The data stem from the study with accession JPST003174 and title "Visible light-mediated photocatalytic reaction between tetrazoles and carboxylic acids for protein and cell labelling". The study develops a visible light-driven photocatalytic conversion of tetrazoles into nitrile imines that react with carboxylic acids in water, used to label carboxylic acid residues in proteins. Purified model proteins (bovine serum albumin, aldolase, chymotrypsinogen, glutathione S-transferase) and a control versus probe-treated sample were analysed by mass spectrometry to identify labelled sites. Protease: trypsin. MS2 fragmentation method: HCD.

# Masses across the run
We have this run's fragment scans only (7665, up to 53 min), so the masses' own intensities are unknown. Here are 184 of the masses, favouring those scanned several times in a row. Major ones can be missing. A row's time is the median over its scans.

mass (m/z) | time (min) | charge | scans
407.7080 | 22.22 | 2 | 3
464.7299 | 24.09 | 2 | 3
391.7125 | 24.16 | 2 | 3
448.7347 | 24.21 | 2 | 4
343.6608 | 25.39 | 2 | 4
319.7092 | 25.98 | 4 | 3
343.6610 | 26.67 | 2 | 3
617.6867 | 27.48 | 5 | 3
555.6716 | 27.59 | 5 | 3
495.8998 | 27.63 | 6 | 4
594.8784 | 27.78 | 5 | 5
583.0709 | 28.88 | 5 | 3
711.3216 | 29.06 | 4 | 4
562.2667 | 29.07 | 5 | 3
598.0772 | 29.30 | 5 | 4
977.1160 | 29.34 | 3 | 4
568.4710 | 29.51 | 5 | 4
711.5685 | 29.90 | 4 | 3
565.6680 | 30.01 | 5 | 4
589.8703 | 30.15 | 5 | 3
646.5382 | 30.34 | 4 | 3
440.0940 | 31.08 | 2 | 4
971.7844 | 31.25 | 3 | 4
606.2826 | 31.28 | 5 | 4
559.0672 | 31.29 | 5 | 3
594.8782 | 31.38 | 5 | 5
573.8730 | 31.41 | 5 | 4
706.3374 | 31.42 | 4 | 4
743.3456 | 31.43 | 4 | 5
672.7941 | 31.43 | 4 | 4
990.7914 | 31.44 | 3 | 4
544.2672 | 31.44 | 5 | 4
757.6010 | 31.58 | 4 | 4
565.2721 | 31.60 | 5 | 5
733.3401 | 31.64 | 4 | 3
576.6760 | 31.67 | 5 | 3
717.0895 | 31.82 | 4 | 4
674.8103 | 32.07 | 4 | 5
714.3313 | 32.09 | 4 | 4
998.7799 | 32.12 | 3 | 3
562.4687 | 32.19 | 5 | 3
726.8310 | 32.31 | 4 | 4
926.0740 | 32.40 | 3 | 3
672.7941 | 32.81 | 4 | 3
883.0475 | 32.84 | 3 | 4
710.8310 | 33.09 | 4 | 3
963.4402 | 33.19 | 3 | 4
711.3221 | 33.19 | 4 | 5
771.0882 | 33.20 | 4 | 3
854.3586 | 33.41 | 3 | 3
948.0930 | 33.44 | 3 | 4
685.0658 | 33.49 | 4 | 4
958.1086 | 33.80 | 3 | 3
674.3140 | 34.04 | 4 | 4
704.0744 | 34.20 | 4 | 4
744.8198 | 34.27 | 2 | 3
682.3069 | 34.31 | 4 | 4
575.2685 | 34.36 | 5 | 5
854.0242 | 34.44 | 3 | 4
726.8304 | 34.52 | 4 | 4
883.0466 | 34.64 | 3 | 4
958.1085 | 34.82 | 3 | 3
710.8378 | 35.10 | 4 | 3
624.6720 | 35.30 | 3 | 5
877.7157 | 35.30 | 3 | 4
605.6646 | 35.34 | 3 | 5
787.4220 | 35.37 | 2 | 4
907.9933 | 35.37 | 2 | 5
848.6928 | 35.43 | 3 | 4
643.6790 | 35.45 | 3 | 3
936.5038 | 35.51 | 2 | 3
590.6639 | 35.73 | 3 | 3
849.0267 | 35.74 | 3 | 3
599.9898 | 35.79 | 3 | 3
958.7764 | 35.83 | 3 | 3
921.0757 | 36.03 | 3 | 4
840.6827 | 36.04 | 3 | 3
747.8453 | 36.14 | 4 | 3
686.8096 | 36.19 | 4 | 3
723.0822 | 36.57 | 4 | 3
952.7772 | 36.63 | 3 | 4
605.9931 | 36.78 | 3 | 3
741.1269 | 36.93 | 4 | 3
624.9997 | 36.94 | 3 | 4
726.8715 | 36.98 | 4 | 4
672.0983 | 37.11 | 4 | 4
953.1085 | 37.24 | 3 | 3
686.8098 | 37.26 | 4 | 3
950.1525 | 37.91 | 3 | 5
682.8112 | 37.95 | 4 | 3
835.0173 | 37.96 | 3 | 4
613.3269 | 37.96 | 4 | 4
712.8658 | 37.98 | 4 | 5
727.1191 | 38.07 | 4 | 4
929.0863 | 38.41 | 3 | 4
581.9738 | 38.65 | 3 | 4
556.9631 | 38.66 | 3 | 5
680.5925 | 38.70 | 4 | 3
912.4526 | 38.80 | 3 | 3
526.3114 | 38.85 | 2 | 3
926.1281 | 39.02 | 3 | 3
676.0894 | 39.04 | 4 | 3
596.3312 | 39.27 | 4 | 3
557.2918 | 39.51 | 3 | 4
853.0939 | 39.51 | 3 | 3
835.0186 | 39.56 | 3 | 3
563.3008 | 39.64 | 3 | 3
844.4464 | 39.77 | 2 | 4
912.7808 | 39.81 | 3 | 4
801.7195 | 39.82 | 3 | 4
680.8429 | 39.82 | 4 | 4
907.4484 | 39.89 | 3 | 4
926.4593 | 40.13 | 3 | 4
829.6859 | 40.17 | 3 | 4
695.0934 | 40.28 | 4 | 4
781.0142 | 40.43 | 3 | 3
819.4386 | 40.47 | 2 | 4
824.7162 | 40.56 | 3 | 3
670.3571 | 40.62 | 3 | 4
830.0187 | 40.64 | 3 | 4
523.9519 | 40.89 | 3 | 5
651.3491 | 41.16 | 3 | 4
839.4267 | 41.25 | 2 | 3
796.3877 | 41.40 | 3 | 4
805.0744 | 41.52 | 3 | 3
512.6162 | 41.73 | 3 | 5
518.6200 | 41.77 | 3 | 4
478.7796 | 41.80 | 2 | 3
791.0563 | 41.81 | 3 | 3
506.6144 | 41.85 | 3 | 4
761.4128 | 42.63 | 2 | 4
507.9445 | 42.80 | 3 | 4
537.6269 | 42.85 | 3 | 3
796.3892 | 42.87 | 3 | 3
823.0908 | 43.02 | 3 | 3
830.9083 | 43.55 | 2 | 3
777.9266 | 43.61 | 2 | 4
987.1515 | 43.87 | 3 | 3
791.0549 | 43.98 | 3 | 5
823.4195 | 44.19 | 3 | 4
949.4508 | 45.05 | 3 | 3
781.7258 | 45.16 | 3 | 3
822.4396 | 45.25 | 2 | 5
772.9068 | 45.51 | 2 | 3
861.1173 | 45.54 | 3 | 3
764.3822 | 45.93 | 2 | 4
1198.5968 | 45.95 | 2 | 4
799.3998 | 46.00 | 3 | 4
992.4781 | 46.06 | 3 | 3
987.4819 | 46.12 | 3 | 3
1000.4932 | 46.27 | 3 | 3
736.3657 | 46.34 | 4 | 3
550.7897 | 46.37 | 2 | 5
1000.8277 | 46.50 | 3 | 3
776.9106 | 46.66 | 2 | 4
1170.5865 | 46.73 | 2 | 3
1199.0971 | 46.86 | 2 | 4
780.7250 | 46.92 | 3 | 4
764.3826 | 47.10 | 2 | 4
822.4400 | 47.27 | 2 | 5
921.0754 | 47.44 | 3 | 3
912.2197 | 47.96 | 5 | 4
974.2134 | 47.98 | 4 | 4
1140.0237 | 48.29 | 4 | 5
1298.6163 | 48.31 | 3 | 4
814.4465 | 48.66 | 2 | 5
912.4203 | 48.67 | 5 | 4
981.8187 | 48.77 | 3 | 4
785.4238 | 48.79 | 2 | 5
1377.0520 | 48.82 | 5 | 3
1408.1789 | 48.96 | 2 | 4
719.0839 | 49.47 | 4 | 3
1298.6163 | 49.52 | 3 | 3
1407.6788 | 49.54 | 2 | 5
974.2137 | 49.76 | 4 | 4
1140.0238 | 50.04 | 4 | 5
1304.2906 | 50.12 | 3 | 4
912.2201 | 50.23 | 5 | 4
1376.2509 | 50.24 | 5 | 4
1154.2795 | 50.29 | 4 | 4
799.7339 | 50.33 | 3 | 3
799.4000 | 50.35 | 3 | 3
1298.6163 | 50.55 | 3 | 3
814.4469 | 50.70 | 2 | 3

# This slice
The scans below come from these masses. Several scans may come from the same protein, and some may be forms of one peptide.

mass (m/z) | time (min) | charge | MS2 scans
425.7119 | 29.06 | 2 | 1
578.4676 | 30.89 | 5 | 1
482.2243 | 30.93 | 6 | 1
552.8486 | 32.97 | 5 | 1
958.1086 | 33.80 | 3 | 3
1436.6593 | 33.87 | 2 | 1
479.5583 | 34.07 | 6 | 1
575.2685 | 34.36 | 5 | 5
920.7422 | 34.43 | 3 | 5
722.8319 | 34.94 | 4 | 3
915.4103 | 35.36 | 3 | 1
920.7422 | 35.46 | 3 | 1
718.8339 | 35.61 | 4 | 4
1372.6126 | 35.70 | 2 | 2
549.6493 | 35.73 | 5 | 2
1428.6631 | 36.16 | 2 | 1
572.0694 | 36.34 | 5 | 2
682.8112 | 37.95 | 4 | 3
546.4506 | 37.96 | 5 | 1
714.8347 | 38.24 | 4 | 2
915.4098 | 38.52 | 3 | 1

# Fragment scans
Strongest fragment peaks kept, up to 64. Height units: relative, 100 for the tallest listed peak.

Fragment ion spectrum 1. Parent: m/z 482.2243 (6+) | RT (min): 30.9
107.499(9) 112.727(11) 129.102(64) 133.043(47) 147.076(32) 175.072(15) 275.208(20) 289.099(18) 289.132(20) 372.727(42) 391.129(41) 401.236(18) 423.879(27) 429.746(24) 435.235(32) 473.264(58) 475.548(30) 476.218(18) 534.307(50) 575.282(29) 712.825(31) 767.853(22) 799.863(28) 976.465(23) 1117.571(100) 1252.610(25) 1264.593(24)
Sequence: IKDAM[+15.9949]IC[+57.0215]AGASGVSSC[+57.0215]M[+15.9949]GDSGGPLVC[+57.0215]KK
ID confidence: very likely, 90%
From: Chymotrypsinogen A (P00766, Bos taurus)
Peak labels:
275.208 → y2 +KK
435.235 → y3 +C[+57.0215]
534.307 → y4 +V
372.727 → y6++ +PL
401.236 → y7++ +G
429.746 → y8++ +G
473.264 → y9++ +S
1117.571 → y11 +GD
1264.593 → y12 +M[+15.9949]
712.825 → y13++ +C[+57.0215]
475.548 → y13+++
799.863 → y15++ +SS
575.282 → b5
976.465 → b9
129.102 → y1-H2O
767.853 → y15-CH4SO++
147.076 → SS-CO internal
175.072 → SS internal
289.099 → C[+57.0215]AG internal
289.132 → C[+57.0215]K internal
133.043 → Imm-C(cam)

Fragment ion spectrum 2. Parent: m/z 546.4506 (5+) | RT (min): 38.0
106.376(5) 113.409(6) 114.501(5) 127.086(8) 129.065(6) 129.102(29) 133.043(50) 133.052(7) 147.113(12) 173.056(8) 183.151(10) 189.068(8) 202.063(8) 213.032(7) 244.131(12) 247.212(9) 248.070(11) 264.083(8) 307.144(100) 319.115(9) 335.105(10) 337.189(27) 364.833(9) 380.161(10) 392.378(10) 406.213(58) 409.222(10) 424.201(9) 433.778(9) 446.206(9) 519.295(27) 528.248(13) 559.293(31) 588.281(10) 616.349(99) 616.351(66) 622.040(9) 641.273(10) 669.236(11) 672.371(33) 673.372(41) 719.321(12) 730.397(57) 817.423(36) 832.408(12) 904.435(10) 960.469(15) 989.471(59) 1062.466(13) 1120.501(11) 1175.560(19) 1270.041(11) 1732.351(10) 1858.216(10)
Sequence: IKDAMIC[+57.0215]AGASGVSSC[+57.0215]MGDSGGPLVC[+57.0215]K
ID confidence: near certain, 99%
From: Chymotrypsinogen A (P00766, Bos taurus)
Peak labels:
147.113 → y1 +K
307.144 → y2 +C[+57.0215]
406.213 → y3 +V
519.295 → y4 +L
616.349 → y5 +P
673.372 → y6 +G
337.189 → y6++
730.397 → y7 +G
817.423 → y8 +S
409.222 → y8++
989.471 → y10 +GD
1120.501 → y11 +M
559.293 → b5
672.371 → b6 +I
832.408 → b7 +C[+57.0215]
960.469 → b9 +AG
1175.560 → b12 +ASG
588.281 → b12++
129.102 → y1-H2O
129.065 → AG internal
173.056 → GD internal
189.068 → MG internal
244.131 → KD internal
248.070 → SC[+57.0215] internal
335.105 → SSC[+57.0215] internal
446.206 → KDAM internal
133.043 → Imm-C(cam)

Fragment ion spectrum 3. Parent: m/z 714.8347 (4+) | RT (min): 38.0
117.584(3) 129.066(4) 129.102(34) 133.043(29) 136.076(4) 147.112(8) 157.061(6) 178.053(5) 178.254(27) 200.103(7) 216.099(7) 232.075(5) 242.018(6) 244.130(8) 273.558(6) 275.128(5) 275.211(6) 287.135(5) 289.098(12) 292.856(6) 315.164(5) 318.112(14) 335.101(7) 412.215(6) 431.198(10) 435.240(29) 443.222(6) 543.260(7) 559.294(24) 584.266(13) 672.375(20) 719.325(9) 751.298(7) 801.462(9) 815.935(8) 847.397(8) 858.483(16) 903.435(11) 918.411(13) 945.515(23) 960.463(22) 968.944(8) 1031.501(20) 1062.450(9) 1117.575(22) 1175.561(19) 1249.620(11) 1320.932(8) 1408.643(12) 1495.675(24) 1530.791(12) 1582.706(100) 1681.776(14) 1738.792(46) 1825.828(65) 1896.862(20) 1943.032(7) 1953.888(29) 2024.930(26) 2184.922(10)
Compared with scan 1, this peptide measures about 31.99 Da lighter. The peaks in common include that scan's y2, y3 and y11.
Sequence: IKDAMIC[+57.0215]AGASGVSSC[+57.0215]MGDSGGPLVC[+57.0215]KK
ID confidence: near certain, 99%
From: Chymotrypsinogen A (P00766, Bos taurus)
Peak labels:
147.112 → y1 +K
275.211 → y2 +K
435.240 → y3 +C[+57.0215]
801.462 → y7
858.483 → y8 +G
945.515 → y9 +S
1117.575 → y11 +GD
1408.643 → y13 +C[+57.0215]M
1495.675 → y14 +S
1582.706 → y15 +S
1681.776 → y16 +V
1738.792 → y17 +G
1825.828 → y18 +S
1896.862 → y19 +A
1953.888 → y20 +G
2024.930 → y21 +A
2184.922 → y22 +C[+57.0215]
559.294 → b5
672.375 → b6 +I
903.435 → b8 +C[+57.0215]A
960.463 → b9 +G
1031.501 → b10 +A
1175.561 → b12 +SG
129.102 → y1-H2O
968.944 → y20-NH3++
443.222 → b8-H2O++
129.066 → AG internal
200.103 → AGA internal
216.099 → GAS internal
232.075 → C[+57.0215]A internal
244.130 → KD internal
287.135 → AGAS internal
289.098 → C[+57.0215]AG internal
315.164 → KDA internal
318.112 → DAM internal
335.101 → SSC[+57.0215] internal
431.198 → DAMI internal
133.043 → Imm-C(cam)

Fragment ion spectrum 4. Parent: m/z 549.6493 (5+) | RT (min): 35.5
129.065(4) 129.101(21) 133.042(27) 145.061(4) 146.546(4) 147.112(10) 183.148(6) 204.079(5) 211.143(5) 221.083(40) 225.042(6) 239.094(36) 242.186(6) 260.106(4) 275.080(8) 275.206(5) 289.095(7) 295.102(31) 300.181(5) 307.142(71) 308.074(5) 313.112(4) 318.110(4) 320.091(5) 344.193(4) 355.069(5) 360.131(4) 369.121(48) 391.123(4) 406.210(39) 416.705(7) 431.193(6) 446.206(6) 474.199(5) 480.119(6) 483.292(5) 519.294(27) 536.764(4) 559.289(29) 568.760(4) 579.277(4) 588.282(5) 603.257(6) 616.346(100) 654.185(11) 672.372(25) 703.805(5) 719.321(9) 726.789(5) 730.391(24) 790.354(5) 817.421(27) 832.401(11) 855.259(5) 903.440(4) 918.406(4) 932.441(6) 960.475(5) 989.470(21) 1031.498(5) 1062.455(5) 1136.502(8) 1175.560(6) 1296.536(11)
Compared with scan 2, the neutral mass is about 15.99 Da heavier. The peaks in common include scan 2's y1, y2, y3, y4, y5, y7, y8 and y10. Moved by the same mass: scan 2's y11 to 1136.502.
Sequence: IKDAMIC[+57.0215]AGASGVSSC[+57.0215]M[+15.9949]GDSGGPLVC[+57.0215]K
ID confidence: near certain, 99%
From: Chymotrypsinogen A (P00766, Bos taurus)
Peak labels:
147.112 → y1 +K
307.142 → y2 +C[+57.0215]
406.210 → y3 +V
519.294 → y4 +L
616.346 → y5 +P
730.391 → y7 +GG
817.421 → y8 +S
932.441 → y9 +D
989.470 → y10 +G
1136.502 → y11 +M[+15.9949]
568.760 → y11++
1296.536 → y12 +C[+57.0215]
242.186 → b2 +IK
559.289 → b5 +DAM
672.372 → b6 +I
832.401 → b7 +C[+57.0215]
416.705 → b7++
903.440 → b8 +A
1031.498 → b10 +GA
1175.560 → b12 +SG
588.282 → b12++
129.101 → y1-H2O
579.277 → b12-H2O++
129.065 → AG internal
145.061 → SG internal
183.148 → PL-CO internal
211.143 → PL internal
260.106 → VC[+57.0215] internal
289.095 → C[+57.0215]AG internal
308.074 → C[+57.0215]M[+15.9949] internal
318.110 → DAM internal
320.091 → M[+15.9949]GD internal
360.131 → C[+57.0215]AGA internal
431.193 → DAMI internal
446.206 → KDAM internal
480.119 → C[+57.0215]M[+15.9949]GD internal
133.042 → Imm-C(cam)

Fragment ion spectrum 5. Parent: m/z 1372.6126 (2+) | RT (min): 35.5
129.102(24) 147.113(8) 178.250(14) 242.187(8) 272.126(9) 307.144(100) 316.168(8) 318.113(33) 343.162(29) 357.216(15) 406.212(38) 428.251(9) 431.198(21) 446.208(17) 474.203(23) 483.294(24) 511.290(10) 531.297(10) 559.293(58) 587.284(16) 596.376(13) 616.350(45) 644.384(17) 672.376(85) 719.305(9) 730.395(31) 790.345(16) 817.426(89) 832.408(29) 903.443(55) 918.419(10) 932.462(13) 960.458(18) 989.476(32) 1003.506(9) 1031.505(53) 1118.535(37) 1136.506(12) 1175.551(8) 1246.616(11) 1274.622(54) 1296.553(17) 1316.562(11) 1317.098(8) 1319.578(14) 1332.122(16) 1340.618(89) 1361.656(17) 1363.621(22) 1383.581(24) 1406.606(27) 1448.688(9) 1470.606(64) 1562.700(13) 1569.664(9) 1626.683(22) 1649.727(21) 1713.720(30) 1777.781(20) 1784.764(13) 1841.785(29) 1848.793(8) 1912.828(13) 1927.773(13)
Same neutral mass as scan 4, at another charge and at about the same time. Recurring here: that scan's y3, y5, y7, y8, y9, y10, y11 and y12.
Sequence: IKDAMIC[+57.0215]AGASGVSSC[+57.0215]M[+15.9949]GDSGGPLVC[+57.0215]K
ID confidence: near certain, 99%
From: Chymotrypsinogen A (P00766, Bos taurus)
Peak labels:
147.113 → y1 +K
307.144 → y2 +C[+57.0215]
406.212 → y3 +V
616.350 → y5 +PL
730.395 → y7 +GG
817.426 → y8 +S
932.462 → y9 +D
989.476 → y10 +G
1136.506 → y11 +M[+15.9949]
1296.553 → y12 +C[+57.0215]
1383.581 → y13 +S
1470.606 → y14 +S
1569.664 → y15 +V
1626.683 → y16 +G
1713.720 → y17 +S
1784.764 → y18 +A
1841.785 → y19 +G
1912.828 → y20 +A
242.187 → b2 +IK
357.216 → b3 +D
428.251 → b4 +A
559.293 → b5 +M
672.376 → b6 +I
832.408 → b7 +C[+57.0215]
903.443 → b8 +A
960.458 → b9 +G
1031.505 → b10 +A
1118.535 → b11 +S
1175.551 → b12 +G
1274.622 → b13 +V
1361.656 → b14 +S
1448.688 → b15 +S
129.102 → y1-H2O
1319.578 → y13-CH4SO
1406.606 → y14-CH4SO
1562.700 → y16-CH4SO
1649.727 → y17-CH4SO
1777.781 → y19-CH4SO
531.297 → a5
644.384 → a6
1003.506 → a10
1340.618 → p-CH4SO++
1363.621 → p-H2O++
316.168 → AMI internal
318.113 → DAM internal
431.198 → DAMI internal
446.208 → KDAM internal

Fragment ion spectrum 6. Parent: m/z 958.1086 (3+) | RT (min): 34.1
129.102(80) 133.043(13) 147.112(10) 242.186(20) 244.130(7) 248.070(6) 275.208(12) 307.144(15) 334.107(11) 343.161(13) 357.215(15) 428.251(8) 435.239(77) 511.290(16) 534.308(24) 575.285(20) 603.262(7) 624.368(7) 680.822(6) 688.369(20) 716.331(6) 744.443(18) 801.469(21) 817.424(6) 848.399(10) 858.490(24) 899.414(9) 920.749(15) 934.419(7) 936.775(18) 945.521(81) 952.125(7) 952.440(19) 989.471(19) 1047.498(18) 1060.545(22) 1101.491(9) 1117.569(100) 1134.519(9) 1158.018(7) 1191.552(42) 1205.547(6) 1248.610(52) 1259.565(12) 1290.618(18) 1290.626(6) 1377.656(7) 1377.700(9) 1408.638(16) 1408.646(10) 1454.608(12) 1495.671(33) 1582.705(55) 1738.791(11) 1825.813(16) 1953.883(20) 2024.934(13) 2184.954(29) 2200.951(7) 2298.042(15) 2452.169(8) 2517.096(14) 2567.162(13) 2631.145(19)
Relative to scan 1, the neutral mass is about 16.00 Da lighter. Recurring here: scan 1's b5, y2, y3, y4 and y11. Shifted by that mass: scan 1's y12 to 1248.610.
Sequence: IKDAM[+15.9949]IC[+57.0215]AGASGVSSC[+57.0215]MGDSGGPLVC[+57.0215]KK
ID confidence: near certain, 99%
From: Chymotrypsinogen A (P00766, Bos taurus)
Peak labels:
147.112 → y1 +K
275.208 → y2 +K
435.239 → y3 +C[+57.0215]
534.308 → y4 +V
744.443 → y6 +PL
801.469 → y7 +G
858.490 → y8 +G
945.521 → y9 +S
1060.545 → y10 +D
1117.569 → y11 +G
1248.610 → y12 +M
1408.638 → y13 +C[+57.0215]
1495.671 → y14 +S
1582.705 → y15 +S
1738.791 → y17 +GV
1825.813 → y18 +S
1953.883 → y20 +GA
2024.934 → y21 +A
2184.954 → y22 +C[+57.0215]
2298.042 → y23 +I
2631.145 → y26 +DAM[+15.9949]
242.186 → b2 +IK
357.215 → b3 +D
428.251 → b4 +A
575.285 → b5 +M[+15.9949]
688.369 → b6 +I
848.399 → b7 +C[+57.0215]
1047.498 → b10 +AGA
1134.519 → b11 +S
1191.552 → b12 +G
1290.618 → b13 +V
1377.656 → b14 +S
129.102 → y1-H2O
511.290 → b5-CH4SO
624.368 → b6-CH4SO
680.822 → b14-NH3++
936.775 → p-CH4SO+++
952.440 → p-NH3+++
244.130 → KD internal
248.070 → SC[+57.0215] internal
334.107 → DAM[+15.9949] internal
133.043 → Imm-C(cam)

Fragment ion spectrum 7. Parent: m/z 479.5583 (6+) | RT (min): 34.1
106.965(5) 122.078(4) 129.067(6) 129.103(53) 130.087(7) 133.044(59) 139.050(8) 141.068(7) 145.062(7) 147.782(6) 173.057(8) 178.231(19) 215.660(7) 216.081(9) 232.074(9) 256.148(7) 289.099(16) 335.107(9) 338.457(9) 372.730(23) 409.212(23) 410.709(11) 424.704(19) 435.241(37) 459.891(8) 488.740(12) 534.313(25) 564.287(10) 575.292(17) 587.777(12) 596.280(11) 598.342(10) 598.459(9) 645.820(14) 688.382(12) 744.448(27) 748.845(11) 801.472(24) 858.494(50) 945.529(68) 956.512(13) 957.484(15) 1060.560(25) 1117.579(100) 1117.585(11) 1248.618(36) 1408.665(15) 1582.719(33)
The same neutral mass as scan 6, in a different charge state and at about the same time. Shared peaks include scan 6's y7, y8, y9, y10, y11, y12, y13 and y15.
Sequence: IKDAM[+15.9949]IC[+57.0215]AGASGVSSC[+57.0215]MGDSGGPLVC[+57.0215]KK
ID confidence: near certain, 99%
From: Chymotrypsinogen A (P00766, Bos taurus)
Peak labels:
435.241 → y3 +C[+57.0215]KK
534.313 → y4 +V
744.448 → y6 +PL
372.730 → y6++
801.472 → y7 +G
858.494 → y8 +G
945.529 → y9 +S
1060.560 → y10 +D
1117.579 → y11 +G
1248.618 → y12 +M
1408.665 → y13 +C[+57.0215]
1582.719 → y15 +SS
575.292 → b5
688.382 → b6 +I
424.704 → b7++ +C[+57.0215]
488.740 → b9++ +AG
596.280 → b12++ +ASG
645.820 → b13++ +V
129.103 → y1-H2O
130.087 → y1-NH3
587.777 → b12-NH3++
129.067 → AG internal
145.062 → SG internal
173.057 → GD internal
289.099 → C[+57.0215]AG internal
335.107 → SSC[+57.0215] internal
598.342 → PLVC[+57.0215]K internal
133.044 → Imm-C(cam)

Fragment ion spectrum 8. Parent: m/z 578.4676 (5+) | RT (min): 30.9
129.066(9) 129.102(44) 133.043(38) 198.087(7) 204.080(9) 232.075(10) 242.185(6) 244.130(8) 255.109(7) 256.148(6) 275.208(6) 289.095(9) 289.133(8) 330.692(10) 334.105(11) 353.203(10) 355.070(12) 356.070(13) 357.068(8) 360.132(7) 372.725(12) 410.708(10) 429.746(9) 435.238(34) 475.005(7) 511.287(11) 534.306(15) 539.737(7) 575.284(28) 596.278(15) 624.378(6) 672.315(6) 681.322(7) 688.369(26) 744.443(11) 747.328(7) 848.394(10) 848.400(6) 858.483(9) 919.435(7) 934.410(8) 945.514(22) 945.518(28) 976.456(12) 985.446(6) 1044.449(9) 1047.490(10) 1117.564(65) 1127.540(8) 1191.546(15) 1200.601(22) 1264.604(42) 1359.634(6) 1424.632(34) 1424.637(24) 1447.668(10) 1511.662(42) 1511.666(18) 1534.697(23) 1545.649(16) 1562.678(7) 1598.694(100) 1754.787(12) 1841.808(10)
The same neutral mass as scan 1, in a different charge state and at about the same time. The peaks in common include that scan's b9, y2, y3, y4, y6++, y8++, y11 and y12.
Sequence: IKDAM[+15.9949]IC[+57.0215]AGASGVSSC[+57.0215]M[+15.9949]GDSGGPLVC[+57.0215]KK
ID confidence: near certain, 99%
From: Chymotrypsinogen A (P00766, Bos taurus)
Peak labels:
275.208 → y2 +KK
435.238 → y3 +C[+57.0215]
534.306 → y4 +V
744.443 → y6 +PL
372.725 → y6++
858.483 → y8 +GG
429.746 → y8++
945.518 → y9 +S
1117.564 → y11 +GD
1264.604 → y12 +M[+15.9949]
1424.632 → y13 +C[+57.0215]
1511.666 → y14 +S
1598.694 → y15 +S
1754.787 → y17 +GV
1841.808 → y18 +S
985.446 → y20++ +GA
242.185 → b2 +IK
575.284 → b5 +DAM[+15.9949]
688.369 → b6 +I
848.400 → b7 +C[+57.0215]
919.435 → b8 +A
976.456 → b9 +G
1047.490 → b10 +A
1191.546 → b12 +SG
596.278 → b12++
129.102 → y1-H2O
1200.601 → y12-CH4SO
1447.668 → y14-CH4SO
747.328 → y14-H2O++
1534.697 → y15-CH4SO
511.287 → b5-CH4SO
1359.634 → b14-H2O
129.066 → AG internal
204.080 → C[+57.0215]A-CO internal
232.075 → C[+57.0215]A internal
244.130 → KD internal
289.095 → C[+57.0215]AG internal
289.133 → C[+57.0215]K internal
334.105 → DAM[+15.9949] internal
360.132 → C[+57.0215]AGA internal
133.043 → Imm-C(cam)

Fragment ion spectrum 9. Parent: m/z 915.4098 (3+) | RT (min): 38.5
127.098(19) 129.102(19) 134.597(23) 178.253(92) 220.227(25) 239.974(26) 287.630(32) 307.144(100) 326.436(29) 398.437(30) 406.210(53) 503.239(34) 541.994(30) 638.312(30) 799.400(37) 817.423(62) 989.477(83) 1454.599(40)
Same neutral mass as scan 4, at another charge, but 3 min later. A modification may sit on another residue here, which would move the fragments between the two sites. Shared peaks include scan 4's y2, y3, y8 and y10.
Sequence: IKDAM[+15.9949]IC[+57.0215]AGASGVSSC[+57.0215]MGDSGGPLVC[+57.0215]K
ID confidence: toss-up, 55%
From: Chymotrypsinogen A (P00766, Bos taurus), if the peptide is right
Peak labels:
307.144 → y2 +C[+57.0215]K
406.210 → y3 +V
817.423 → y8
989.477 → y10 +GD
1454.599 → y14
129.102 → y1-H2O
799.400 → y8-H2O

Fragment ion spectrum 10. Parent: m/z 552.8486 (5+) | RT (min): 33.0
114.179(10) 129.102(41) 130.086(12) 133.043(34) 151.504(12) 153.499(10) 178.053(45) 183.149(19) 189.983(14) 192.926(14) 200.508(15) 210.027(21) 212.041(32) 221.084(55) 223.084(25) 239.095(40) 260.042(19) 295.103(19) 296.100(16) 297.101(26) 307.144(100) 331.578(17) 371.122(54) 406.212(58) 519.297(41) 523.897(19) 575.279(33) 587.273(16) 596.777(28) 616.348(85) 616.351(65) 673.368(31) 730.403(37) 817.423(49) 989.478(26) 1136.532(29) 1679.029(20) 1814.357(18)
Compared with scan 5, the neutral mass is about 16.00 Da heavier. Shared peaks include that scan's y2, y3, y5, y7, y8 and y10. Moved by the same mass: scan 5's b5 to 575.279.
Sequence: IKDAM[+15.9949]IC[+57.0215]AGASGVSSC[+57.0215]M[+15.9949]GDSGGPLVC[+57.0215]K
ID confidence: very likely, 90%
From: Chymotrypsinogen A (P00766, Bos taurus)
Peak labels:
307.144 → y2 +C[+57.0215]K
406.212 → y3 +V
519.297 → y4 +L
616.348 → y5 +P
673.368 → y6 +G
730.403 → y7 +G
817.423 → y8 +S
989.478 → y10 +GD
575.279 → b5
129.102 → y1-H2O
130.086 → y1-NH3
587.273 → b12-H2O++
133.043 → Imm-C(cam)

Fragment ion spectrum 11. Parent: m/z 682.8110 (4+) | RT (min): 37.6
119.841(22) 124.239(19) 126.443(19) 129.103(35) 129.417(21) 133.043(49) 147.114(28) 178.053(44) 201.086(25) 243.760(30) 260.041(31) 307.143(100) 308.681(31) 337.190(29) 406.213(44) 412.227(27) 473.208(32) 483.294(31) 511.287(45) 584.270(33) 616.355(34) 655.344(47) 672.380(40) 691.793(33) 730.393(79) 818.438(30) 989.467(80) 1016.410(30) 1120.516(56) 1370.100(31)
The same neutral mass as scan 2, at another charge and at about the same time. Recurring here: that scan's y1, y2, y3, y5, y6++, y7, y10 and y11.
Sequence: IKDAMIC[+57.0215]AGASGVSSC[+57.0215]MGDSGGPLVC[+57.0215]K
ID confidence: very likely, 90%
From: Chymotrypsinogen A (P00766, Bos taurus)
Peak labels:
147.114 → y1 +K
307.143 → y2 +C[+57.0215]
406.213 → y3 +V
616.355 → y5 +PL
308.681 → y5++
337.190 → y6++ +G
730.393 → y7 +G
989.467 → y10 +GDS
1120.516 → y11 +M
672.380 → b6
129.103 → y1-H2O
655.344 → b6-NH3
133.043 → Imm-C(cam)

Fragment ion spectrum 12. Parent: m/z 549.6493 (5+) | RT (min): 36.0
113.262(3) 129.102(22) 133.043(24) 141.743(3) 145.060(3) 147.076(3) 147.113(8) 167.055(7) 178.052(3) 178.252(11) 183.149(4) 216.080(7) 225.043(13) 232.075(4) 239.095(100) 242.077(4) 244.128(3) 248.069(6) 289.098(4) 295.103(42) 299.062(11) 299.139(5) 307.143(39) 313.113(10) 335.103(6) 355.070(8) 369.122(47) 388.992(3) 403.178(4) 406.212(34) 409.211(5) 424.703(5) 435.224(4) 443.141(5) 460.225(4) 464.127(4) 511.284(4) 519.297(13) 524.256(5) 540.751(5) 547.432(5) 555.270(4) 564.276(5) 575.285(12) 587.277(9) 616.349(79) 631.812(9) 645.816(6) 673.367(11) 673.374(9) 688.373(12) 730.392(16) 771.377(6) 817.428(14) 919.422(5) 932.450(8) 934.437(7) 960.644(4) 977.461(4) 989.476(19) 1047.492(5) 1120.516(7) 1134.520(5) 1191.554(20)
Same precursor as scan 4. A modification may sit on another residue here, which would move the fragments between the two sites. Recurring here: that scan's y2, y3, y4, y5, y7, y8, y9 and y10.
Sequence: IKDAM[+15.9949]IC[+57.0215]AGASGVSSC[+57.0215]MGDSGGPLVC[+57.0215]K
ID confidence: near certain, 99%
From: Chymotrypsinogen A (P00766, Bos taurus)
Peak labels:
147.113 → y1 +K
307.143 → y2 +C[+57.0215]
406.212 → y3 +V
519.297 → y4 +L
616.349 → y5 +P
673.367 → y6 +G
730.392 → y7 +G
817.428 → y8 +S
409.211 → y8++
932.450 → y9 +D
989.476 → y10 +G
1120.516 → y11 +M
575.285 → b5
688.373 → b6 +I
424.703 → b7++ +C[+57.0215]
919.422 → b8 +A
460.225 → b8++
1047.492 → b10 +GA
524.256 → b10++
1134.520 → b11 +S
1191.554 → b12 +G
645.816 → b13++ +V
129.102 → y1-H2O
511.284 → b5-CH4SO
587.277 → b12-H2O++
145.060 → SG internal
232.075 → C[+57.0215]A internal
244.128 → KD internal
248.069 → SC[+57.0215] internal
289.098 → C[+57.0215]AG internal
335.103 → SSC[+57.0215] internal
464.127 → C[+57.0215]MGD internal
133.043 → Imm-C(cam)

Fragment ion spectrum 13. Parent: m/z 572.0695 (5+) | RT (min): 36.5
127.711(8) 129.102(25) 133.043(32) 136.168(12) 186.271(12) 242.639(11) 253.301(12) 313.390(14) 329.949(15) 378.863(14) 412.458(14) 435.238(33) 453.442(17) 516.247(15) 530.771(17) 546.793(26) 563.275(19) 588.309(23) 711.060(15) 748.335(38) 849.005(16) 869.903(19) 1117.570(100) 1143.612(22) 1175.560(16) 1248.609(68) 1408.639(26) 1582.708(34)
Same neutral mass as scan 3, in a different charge state. Shared peaks include scan 3's b12, y3, y11, y13 and y15.
Sequence: IKDAMIC[+57.0215]AGASGVSSC[+57.0215]MGDSGGPLVC[+57.0215]KK
ID confidence: very likely, 90%
From: Chymotrypsinogen A (P00766, Bos taurus)
Peak labels:
435.238 → y3 +C[+57.0215]KK
530.771 → y10++
1117.570 → y11 +G
1248.609 → y12 +M
1408.639 → y13 +C[+57.0215]
748.335 → y14++ +S
1582.708 → y15 +S
869.903 → y17++ +GV
516.247 → b10++
1175.560 → b12 +SG
129.102 → y1-H2O
133.043 → Imm-C(cam)

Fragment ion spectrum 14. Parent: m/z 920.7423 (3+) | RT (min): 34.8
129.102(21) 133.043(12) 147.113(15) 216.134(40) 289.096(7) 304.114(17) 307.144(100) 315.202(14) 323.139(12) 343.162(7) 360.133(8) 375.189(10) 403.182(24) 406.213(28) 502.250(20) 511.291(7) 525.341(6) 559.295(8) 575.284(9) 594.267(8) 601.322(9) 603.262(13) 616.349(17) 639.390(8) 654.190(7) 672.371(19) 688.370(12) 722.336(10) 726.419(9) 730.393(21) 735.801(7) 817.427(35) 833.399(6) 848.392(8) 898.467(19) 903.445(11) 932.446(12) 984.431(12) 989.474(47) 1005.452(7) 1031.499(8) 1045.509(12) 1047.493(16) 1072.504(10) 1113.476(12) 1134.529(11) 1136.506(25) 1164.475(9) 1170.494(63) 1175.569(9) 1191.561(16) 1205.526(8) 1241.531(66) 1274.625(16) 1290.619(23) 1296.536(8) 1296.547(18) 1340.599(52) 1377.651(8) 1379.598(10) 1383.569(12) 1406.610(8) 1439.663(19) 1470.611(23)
Same neutral mass as scan 10, at another charge, but 2 min later. The peaks in common include that scan's b5, y2, y3, y5, y7, y8 and y10.
Sequence: IKDAM[+15.9949]IC[+57.0215]AGASGVSSC[+57.0215]M[+15.9949]GDSGGPLVC[+57.0215]K
ID confidence: near certain, 99%
From: Chymotrypsinogen A (P00766, Bos taurus)
Peak labels:
147.113 → y1 +K
307.144 → y2 +C[+57.0215]
406.213 → y3 +V
616.349 → y5 +PL
730.393 → y7 +GG
817.427 → y8 +S
932.446 → y9 +D
989.474 → y10 +G
1136.506 → y11 +M[+15.9949]
1296.536 → y12 +C[+57.0215]
1383.569 → y13 +S
1470.611 → y14 +S
735.801 → y14++
575.284 → b5
688.370 → b6 +I
848.392 → b7 +C[+57.0215]
1047.493 → b10 +AGA
1134.529 → b11 +S
1191.561 → b12 +G
1290.619 → b13 +V
1377.651 → b14 +S
129.102 → y1-H2O
1072.504 → y11-CH4SO
1406.610 → y14-CH4SO
511.291 → b5-CH4SO
289.096 → C[+57.0215]AG internal
360.133 → C[+57.0215]AGA internal
133.043 → Imm-C(cam)

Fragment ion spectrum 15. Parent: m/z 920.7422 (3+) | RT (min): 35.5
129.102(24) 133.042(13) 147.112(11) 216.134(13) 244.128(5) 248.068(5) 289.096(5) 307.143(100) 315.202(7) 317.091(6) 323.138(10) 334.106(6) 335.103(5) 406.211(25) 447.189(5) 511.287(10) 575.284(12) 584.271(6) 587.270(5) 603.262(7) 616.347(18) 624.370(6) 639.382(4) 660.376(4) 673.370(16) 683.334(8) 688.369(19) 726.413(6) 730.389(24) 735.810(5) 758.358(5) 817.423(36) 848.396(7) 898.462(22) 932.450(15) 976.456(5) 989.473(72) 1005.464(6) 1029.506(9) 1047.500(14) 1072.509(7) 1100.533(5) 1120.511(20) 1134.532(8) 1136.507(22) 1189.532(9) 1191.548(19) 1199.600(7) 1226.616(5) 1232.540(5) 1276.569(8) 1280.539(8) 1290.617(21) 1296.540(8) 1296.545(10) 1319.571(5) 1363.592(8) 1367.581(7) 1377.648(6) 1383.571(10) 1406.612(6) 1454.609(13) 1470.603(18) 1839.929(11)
Same precursor as scan 14. Shared peaks include that scan's y8, y9, y10, y11, y12, y13, y14 and y14++.
Sequence: IKDAM[+15.9949]IC[+57.0215]AGASGVSSC[+57.0215]M[+15.9949]GDSGGPLVC[+57.0215]K
ID confidence: near certain, 99%
From: Chymotrypsinogen A (P00766, Bos taurus)
Peak labels:
147.112 → y1 +K
307.143 → y2 +C[+57.0215]
406.211 → y3 +V
616.347 → y5 +PL
673.370 → y6 +G
730.389 → y7 +G
817.423 → y8 +S
932.450 → y9 +D
989.473 → y10 +G
1136.507 → y11 +M[+15.9949]
1296.540 → y12 +C[+57.0215]
1383.571 → y13 +S
1470.603 → y14 +S
735.810 → y14++
575.284 → b5
688.369 → b6 +I
848.396 → b7 +C[+57.0215]
976.456 → b9 +AG
1047.500 → b10 +A
1134.532 → b11 +S
1191.548 → b12 +G
1290.617 → b13 +V
1377.648 → b14 +S
129.102 → y1-H2O
1072.509 → y11-CH4SO
1232.540 → y12-CH4SO
1319.571 → y13-CH4SO
511.287 → b5-CH4SO
624.370 → b6-CH4SO
587.270 → b12-H2O++
1226.616 → b13-CH4SO
660.376 → a6
216.134 → KD-CO internal
244.128 → KD internal
248.068 → SC[+57.0215] internal
289.096 → C[+57.0215]AG internal
317.091 → SSC[+57.0215]-H2O internal
334.106 → DAM[+15.9949] internal
335.103 → SSC[+57.0215] internal
447.189 → DAM[+15.9949]I internal
133.042 → Imm-C(cam)

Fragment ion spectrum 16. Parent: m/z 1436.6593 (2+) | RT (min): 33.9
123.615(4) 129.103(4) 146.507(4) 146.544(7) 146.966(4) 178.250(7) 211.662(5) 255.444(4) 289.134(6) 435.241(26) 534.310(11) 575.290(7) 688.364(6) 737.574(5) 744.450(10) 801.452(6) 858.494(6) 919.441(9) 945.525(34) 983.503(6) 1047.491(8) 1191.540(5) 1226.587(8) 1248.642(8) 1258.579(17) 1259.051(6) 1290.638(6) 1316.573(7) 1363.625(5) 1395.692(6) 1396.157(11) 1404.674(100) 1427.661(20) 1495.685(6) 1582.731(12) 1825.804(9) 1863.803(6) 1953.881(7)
Same neutral mass as scan 6, in a different charge state and at about the same time. The peaks in common include that scan's y6, y7, y8, y9, y14, y15, y18 and y20.
Sequence: IKDAM[+15.9949]IC[+57.0215]AGASGVSSC[+57.0215]MGDSGGPLVC[+57.0215]KK
ID confidence: near certain, 99%
From: Chymotrypsinogen A (P00766, Bos taurus)
Peak labels:
435.241 → y3 +C[+57.0215]KK
534.310 → y4 +V
744.450 → y6 +PL
801.452 → y7 +G
858.494 → y8 +G
945.525 → y9 +S
1495.685 → y14
1582.731 → y15 +S
1825.804 → y18 +SGV
1953.881 → y20 +GA
1258.579 → y25++
575.290 → b5
688.364 → b6 +I
919.441 → b8 +C[+57.0215]A
1047.491 → b10 +GA
1191.540 → b12 +SG
1290.638 → b13 +V
1363.625 → b27++
129.103 → y1-H2O
983.503 → b10-CH4SO
1404.674 → p-CH4SO++
1427.661 → p-H2O++
289.134 → C[+57.0215]K internal

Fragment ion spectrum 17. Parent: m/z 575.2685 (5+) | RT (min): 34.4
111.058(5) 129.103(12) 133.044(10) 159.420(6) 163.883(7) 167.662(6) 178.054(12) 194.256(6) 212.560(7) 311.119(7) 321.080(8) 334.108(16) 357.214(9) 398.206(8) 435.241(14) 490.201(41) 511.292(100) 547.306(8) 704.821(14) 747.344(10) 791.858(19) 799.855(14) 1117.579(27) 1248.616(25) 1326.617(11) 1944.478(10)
The same neutral mass as scan 7, in a different charge state and at about the same time. The peaks in common include that scan's y3, y11 and y12.
Sequence: IKDAM[+15.9949]IC[+57.0215]AGASGVSSC[+57.0215]MGDSGGPLVC[+57.0215]KK
ID confidence: toss-up, 60%
From: Chymotrypsinogen A (P00766, Bos taurus), if the peptide is right
Peak labels:
435.241 → y3 +C[+57.0215]KK
1117.579 → y11
1248.616 → y12 +M
704.821 → y13++ +C[+57.0215]
791.858 → y15++ +SS
357.214 → b3 +IKD
129.103 → y1-H2O
511.292 → b5-CH4SO
334.108 → DAM[+15.9949] internal
133.044 → Imm-C(cam)

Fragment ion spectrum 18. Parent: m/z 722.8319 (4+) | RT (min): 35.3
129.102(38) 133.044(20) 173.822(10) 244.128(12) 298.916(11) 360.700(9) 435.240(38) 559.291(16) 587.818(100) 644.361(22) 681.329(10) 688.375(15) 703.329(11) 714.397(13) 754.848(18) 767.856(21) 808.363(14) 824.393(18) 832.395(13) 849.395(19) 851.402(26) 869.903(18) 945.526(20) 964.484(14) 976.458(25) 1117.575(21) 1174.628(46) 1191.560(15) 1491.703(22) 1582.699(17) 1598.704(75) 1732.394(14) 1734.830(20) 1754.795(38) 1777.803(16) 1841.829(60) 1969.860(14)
Same neutral mass as scan 8, at another charge, but 4 min later. Shared peaks include scan 8's b9, b12, y3, y9, y11, y15, y17 and y18.
Sequence: IKDAM[+15.9949]IC[+57.0215]AGASGVSSC[+57.0215]M[+15.9949]GDSGGPLVC[+57.0215]KK
ID confidence: very likely, 90%
From: Chymotrypsinogen A (P00766, Bos taurus)
Peak labels:
435.240 → y3 +C[+57.0215]KK
945.526 → y9
1117.575 → y11 +GD
559.291 → y11++
1598.704 → y15
849.395 → y16++ +V
1754.795 → y17 +G
1841.829 → y18 +S
688.375 → b6
976.458 → b9 +C[+57.0215]AG
1191.560 → b12 +ASG
129.102 → y1-H2O
244.128 → KD internal
133.044 → Imm-C(cam)

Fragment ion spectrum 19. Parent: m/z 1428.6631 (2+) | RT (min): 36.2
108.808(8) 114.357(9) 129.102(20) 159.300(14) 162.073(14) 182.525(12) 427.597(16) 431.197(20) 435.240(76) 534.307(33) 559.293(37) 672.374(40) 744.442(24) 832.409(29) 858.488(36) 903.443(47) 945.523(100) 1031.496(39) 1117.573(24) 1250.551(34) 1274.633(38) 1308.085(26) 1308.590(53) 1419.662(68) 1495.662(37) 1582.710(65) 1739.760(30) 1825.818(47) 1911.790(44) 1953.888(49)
Same neutral mass as scan 13, at another charge and at about the same time. Shared peaks include scan 13's y3, y11 and y15.
Sequence: IKDAMIC[+57.0215]AGASGVSSC[+57.0215]MGDSGGPLVC[+57.0215]KK
ID confidence: near certain, 99%
From: Chymotrypsinogen A (P00766, Bos taurus)
Peak labels:
435.240 → y3 +C[+57.0215]KK
534.307 → y4 +V
744.442 → y6 +PL
858.488 → y8 +GG
945.523 → y9 +S
1117.573 → y11 +GD
1495.662 → y14 +SC[+57.0215]M
1582.710 → y15 +S
1825.818 → y18 +SGV
1953.888 → y20 +GA
1250.551 → y25++
1308.085 → y26++ +D
559.293 → b5
672.374 → b6 +I
832.409 → b7 +C[+57.0215]
903.443 → b8 +A
1031.496 → b10 +GA
1274.633 → b13 +SGV
1739.760 → b17
1911.790 → b19 +GD
129.102 → y1-H2O
1419.662 → p-H2O++
431.197 → DAMI internal
1308.590 → y26++ isotope

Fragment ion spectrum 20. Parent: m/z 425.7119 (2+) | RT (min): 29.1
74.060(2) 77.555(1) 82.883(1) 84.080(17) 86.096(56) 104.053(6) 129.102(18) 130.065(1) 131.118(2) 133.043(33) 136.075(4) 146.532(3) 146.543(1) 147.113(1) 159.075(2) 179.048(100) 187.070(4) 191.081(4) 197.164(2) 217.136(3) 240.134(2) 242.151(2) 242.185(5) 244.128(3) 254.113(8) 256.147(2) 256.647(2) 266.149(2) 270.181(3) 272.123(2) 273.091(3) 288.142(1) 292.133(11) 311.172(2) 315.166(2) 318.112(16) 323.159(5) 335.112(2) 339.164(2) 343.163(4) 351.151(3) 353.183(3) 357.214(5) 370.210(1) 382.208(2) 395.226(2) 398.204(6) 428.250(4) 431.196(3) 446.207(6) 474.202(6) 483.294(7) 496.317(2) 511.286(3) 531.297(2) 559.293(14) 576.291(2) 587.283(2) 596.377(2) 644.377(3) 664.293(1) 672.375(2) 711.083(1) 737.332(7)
Relative to scan 4, the neutral mass is about 1893.80 Da lighter. The peaks in common include scan 4's b2, b5 and b6.
Sequence: IKDAMIC[+57.0215]
ID confidence: near certain, 98%
From: Chymotrypsinogen A (P00766, Bos taurus)
Peak labels:
179.048 → y1 +C[+57.0215]
292.133 → y2 +I
737.332 → y6
242.185 → b2 +IK
357.214 → b3 +D
428.250 → b4 +A
559.293 → b5 +M
672.375 → b6 +I
531.297 → a5
644.377 → a6
159.075 → DA-CO internal
187.070 → DA internal
244.128 → KD internal
315.166 → KDA internal
318.112 → DAM internal
431.196 → DAMI internal
446.207 → KDAM internal
84.080 → Imm-K-NH3
86.096 → Imm-L/I
104.053 → Imm-M
133.043 → Imm-C(cam)

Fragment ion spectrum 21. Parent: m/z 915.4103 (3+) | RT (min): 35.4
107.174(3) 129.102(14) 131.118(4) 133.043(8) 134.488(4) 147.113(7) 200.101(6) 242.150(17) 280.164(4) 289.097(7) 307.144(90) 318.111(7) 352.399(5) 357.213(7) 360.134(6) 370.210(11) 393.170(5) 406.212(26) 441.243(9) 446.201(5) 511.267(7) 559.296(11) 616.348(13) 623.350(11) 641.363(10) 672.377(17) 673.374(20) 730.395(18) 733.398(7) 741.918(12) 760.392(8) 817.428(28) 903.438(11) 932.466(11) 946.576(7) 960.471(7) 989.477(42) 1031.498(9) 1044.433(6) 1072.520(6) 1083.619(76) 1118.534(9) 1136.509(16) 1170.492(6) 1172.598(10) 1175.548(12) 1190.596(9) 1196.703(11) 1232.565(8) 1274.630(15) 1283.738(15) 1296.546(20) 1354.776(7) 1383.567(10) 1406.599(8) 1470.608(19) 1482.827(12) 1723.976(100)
The same neutral mass as scan 4, in a different charge state and at about the same time. Recurring here: scan 4's y2, y3, y5, y7, y8, y10, y11 and y12.
Sequence: IKDAMIC[+57.0215]AGASGVSSC[+57.0215]M[+15.9949]GDSGGPLVC[+57.0215]K
ID confidence: near certain, 99%
From: Chymotrypsinogen A (P00766, Bos taurus)
Peak labels:
147.113 → y1 +K
307.144 → y2 +C[+57.0215]
406.212 → y3 +V
616.348 → y5 +PL
673.374 → y6 +G
730.395 → y7 +G
817.428 → y8 +S
932.466 → y9 +D
989.477 → y10 +G
1136.509 → y11 +M[+15.9949]
1296.546 → y12 +C[+57.0215]
1383.567 → y13 +S
1470.608 → y14 +S
357.213 → b3 +IKD
559.296 → b5 +AM
672.377 → b6 +I
903.438 → b8 +C[+57.0215]A
960.471 → b9 +G
1031.498 → b10 +A
1118.534 → b11 +S
1175.548 → b12 +G
1274.630 → b13 +V
129.102 → y1-H2O
1072.520 → y11-CH4SO
1406.599 → y14-CH4SO
289.097 → C[+57.0215]AG internal
318.111 → DAM internal
360.134 → C[+57.0215]AGA internal
133.043 → Imm-C(cam)

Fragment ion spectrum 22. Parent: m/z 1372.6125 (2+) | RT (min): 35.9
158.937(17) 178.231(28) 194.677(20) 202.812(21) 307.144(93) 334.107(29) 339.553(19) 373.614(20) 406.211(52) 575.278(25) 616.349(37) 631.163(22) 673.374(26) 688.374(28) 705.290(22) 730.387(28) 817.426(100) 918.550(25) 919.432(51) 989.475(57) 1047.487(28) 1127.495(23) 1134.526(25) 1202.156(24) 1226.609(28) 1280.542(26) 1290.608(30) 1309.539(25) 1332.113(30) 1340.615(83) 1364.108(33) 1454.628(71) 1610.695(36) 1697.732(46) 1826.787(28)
The same precursor as scan 5 and at about the same time. A modification may sit on another residue here, which would move the fragments between the two sites. Recurring here: that scan's y2, y3, y5, y7, y8 and y10.
Sequence: IKDAM[+15.9949]IC[+57.0215]AGASGVSSC[+57.0215]MGDSGGPLVC[+57.0215]K
ID confidence: near certain, 99%
From: Chymotrypsinogen A (P00766, Bos taurus)
Peak labels:
307.144 → y2 +C[+57.0215]K
406.211 → y3 +V
616.349 → y5 +PL
673.374 → y6 +G
730.387 → y7 +G
817.426 → y8 +S
989.475 → y10 +GD
1280.542 → y12 +C[+57.0215]M
1454.628 → y14 +SS
1610.695 → y16 +GV
1697.732 → y17 +S
575.278 → b5
688.374 → b6 +I
919.432 → b8 +C[+57.0215]A
1047.487 → b10 +GA
1134.526 → b11 +S
1290.608 → b13 +GV
1340.615 → p-CH4SO++
1364.108 → p-NH3++
334.107 → DAM[+15.9949] internal

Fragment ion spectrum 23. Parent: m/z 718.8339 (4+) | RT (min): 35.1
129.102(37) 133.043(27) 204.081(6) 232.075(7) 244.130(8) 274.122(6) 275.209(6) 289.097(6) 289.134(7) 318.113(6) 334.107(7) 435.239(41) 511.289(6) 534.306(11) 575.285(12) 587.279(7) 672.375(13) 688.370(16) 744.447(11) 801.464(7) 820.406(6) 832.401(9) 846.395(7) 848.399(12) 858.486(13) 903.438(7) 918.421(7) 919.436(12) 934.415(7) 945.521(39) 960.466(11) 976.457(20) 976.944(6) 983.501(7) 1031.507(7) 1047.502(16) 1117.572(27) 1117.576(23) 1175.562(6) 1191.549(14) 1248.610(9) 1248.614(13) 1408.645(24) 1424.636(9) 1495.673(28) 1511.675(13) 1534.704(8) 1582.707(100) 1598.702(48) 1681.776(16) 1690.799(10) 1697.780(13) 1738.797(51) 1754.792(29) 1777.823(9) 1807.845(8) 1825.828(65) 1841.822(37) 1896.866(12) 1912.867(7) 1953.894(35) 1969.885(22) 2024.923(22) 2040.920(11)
The same neutral mass as scan 7, in a different charge state. Shared peaks include that scan's y6, y7, y8, y9, y11, y12, y13 and y15.
Sequence: IKDAM[+15.9949]IC[+57.0215]AGASGVSSC[+57.0215]MGDSGGPLVC[+57.0215]KK
ID confidence: near certain, 99%
From: Chymotrypsinogen A (P00766, Bos taurus)
Peak labels:
275.209 → y2 +KK
435.239 → y3 +C[+57.0215]
534.306 → y4 +V
744.447 → y6 +PL
801.464 → y7 +G
858.486 → y8 +G
945.521 → y9 +S
1117.572 → y11 +GD
1248.610 → y12 +M
1408.645 → y13 +C[+57.0215]
1495.673 → y14 +S
1582.707 → y15 +S
1681.776 → y16 +V
1738.797 → y17 +G
1825.828 → y18 +S
1896.866 → y19 +A
1953.894 → y20 +G
2024.923 → y21 +A
575.285 → b5
688.370 → b6 +I
848.399 → b7 +C[+57.0215]
919.436 → b8 +A
976.457 → b9 +G
1047.502 → b10 +A
1191.549 → b12 +SG
129.102 → y1-H2O
511.289 → b5-CH4SO
983.501 → b10-CH4SO
587.279 → b12-H2O++
820.406 → a7
204.081 → C[+57.0215]A-CO internal
232.075 → C[+57.0215]A internal
244.130 → KD internal
274.122 → IC[+57.0215] internal
289.097 → C[+57.0215]AG internal
289.134 → C[+57.0215]K internal
334.107 → DAM[+15.9949] internal
133.043 → Imm-C(cam)

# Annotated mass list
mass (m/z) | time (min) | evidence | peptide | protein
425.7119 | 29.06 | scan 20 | IKDAMIC[+57.0215] | Chymotrypsinogen A (P00766)
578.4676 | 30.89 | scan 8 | IKDAM[+15.9949]IC[+57.0215]AGASGVSSC[+57.0215]M[+15.9949]GDSGGPLVC[+57.0215]KK | Chymotrypsinogen A (P00766)
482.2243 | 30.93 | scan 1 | IKDAM[+15.9949]IC[+57.0215]AGASGVSSC[+57.0215]M[+15.9949]GDSGGPLVC[+57.0215]KK | Chymotrypsinogen A (P00766)
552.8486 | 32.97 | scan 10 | IKDAM[+15.9949]IC[+57.0215]AGASGVSSC[+57.0215]M[+15.9949]GDSGGPLVC[+57.0215]K | Chymotrypsinogen A (P00766)
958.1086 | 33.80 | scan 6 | IKDAM[+15.9949]IC[+57.0215]AGASGVSSC[+57.0215]MGDSGGPLVC[+57.0215]KK | Chymotrypsinogen A (P00766)
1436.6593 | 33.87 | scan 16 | IKDAM[+15.9949]IC[+57.0215]AGASGVSSC[+57.0215]MGDSGGPLVC[+57.0215]KK | Chymotrypsinogen A (P00766)
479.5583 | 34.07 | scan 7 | IKDAM[+15.9949]IC[+57.0215]AGASGVSSC[+57.0215]MGDSGGPLVC[+57.0215]KK | Chymotrypsinogen A (P00766)
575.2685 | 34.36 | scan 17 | IKDAM[+15.9949]IC[+57.0215]AGASGVSSC[+57.0215]MGDSGGPLVC[+57.0215]KK (uncertain) | Chymotrypsinogen A (P00766), if the peptide is right
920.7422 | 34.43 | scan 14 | IKDAM[+15.9949]IC[+57.0215]AGASGVSSC[+57.0215]M[+15.9949]GDSGGPLVC[+57.0215]K | Chymotrypsinogen A (P00766)
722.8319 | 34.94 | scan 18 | IKDAM[+15.9949]IC[+57.0215]AGASGVSSC[+57.0215]M[+15.9949]GDSGGPLVC[+57.0215]KK | Chymotrypsinogen A (P00766)
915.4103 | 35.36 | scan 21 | IKDAMIC[+57.0215]AGASGVSSC[+57.0215]M[+15.9949]GDSGGPLVC[+57.0215]K | Chymotrypsinogen A (P00766)
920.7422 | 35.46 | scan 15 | IKDAM[+15.9949]IC[+57.0215]AGASGVSSC[+57.0215]M[+15.9949]GDSGGPLVC[+57.0215]K | Chymotrypsinogen A (P00766)
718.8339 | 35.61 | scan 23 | IKDAM[+15.9949]IC[+57.0215]AGASGVSSC[+57.0215]MGDSGGPLVC[+57.0215]KK | Chymotrypsinogen A (P00766)
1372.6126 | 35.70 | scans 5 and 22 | IKDAMIC[+57.0215]AGASGVSSC[+57.0215]M[+15.9949]GDSGGPLVC[+57.0215]K | Chymotrypsinogen A (P00766)
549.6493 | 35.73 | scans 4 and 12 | IKDAMIC[+57.0215]AGASGVSSC[+57.0215]M[+15.9949]GDSGGPLVC[+57.0215]K | Chymotrypsinogen A (P00766)
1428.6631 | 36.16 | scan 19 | IKDAMIC[+57.0215]AGASGVSSC[+57.0215]MGDSGGPLVC[+57.0215]KK | Chymotrypsinogen A (P00766)
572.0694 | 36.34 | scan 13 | IKDAMIC[+57.0215]AGASGVSSC[+57.0215]MGDSGGPLVC[+57.0215]KK | Chymotrypsinogen A (P00766)
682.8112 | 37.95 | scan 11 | IKDAMIC[+57.0215]AGASGVSSC[+57.0215]MGDSGGPLVC[+57.0215]K | Chymotrypsinogen A (P00766)
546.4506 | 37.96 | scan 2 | IKDAMIC[+57.0215]AGASGVSSC[+57.0215]MGDSGGPLVC[+57.0215]K | Chymotrypsinogen A (P00766)
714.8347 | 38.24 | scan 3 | IKDAMIC[+57.0215]AGASGVSSC[+57.0215]MGDSGGPLVC[+57.0215]KK | Chymotrypsinogen A (P00766)
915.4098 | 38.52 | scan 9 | IKDAM[+15.9949]IC[+57.0215]AGASGVSSC[+57.0215]MGDSGGPLVC[+57.0215]K (uncertain) | Chymotrypsinogen A (P00766), if the peptide is right

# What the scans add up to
- Scans 1, 2, 3, 4, 5, 6, 7, 8, 10, 11, 12, 13, 14, 15, 16, 18, 19, 20, 21, 22 and 23: 3 peptides of Chymotrypsinogen A (P00766, Bos taurus). These scans cover residues 176-203 of its 245 residues. Scans 9 and 17 may belong here too.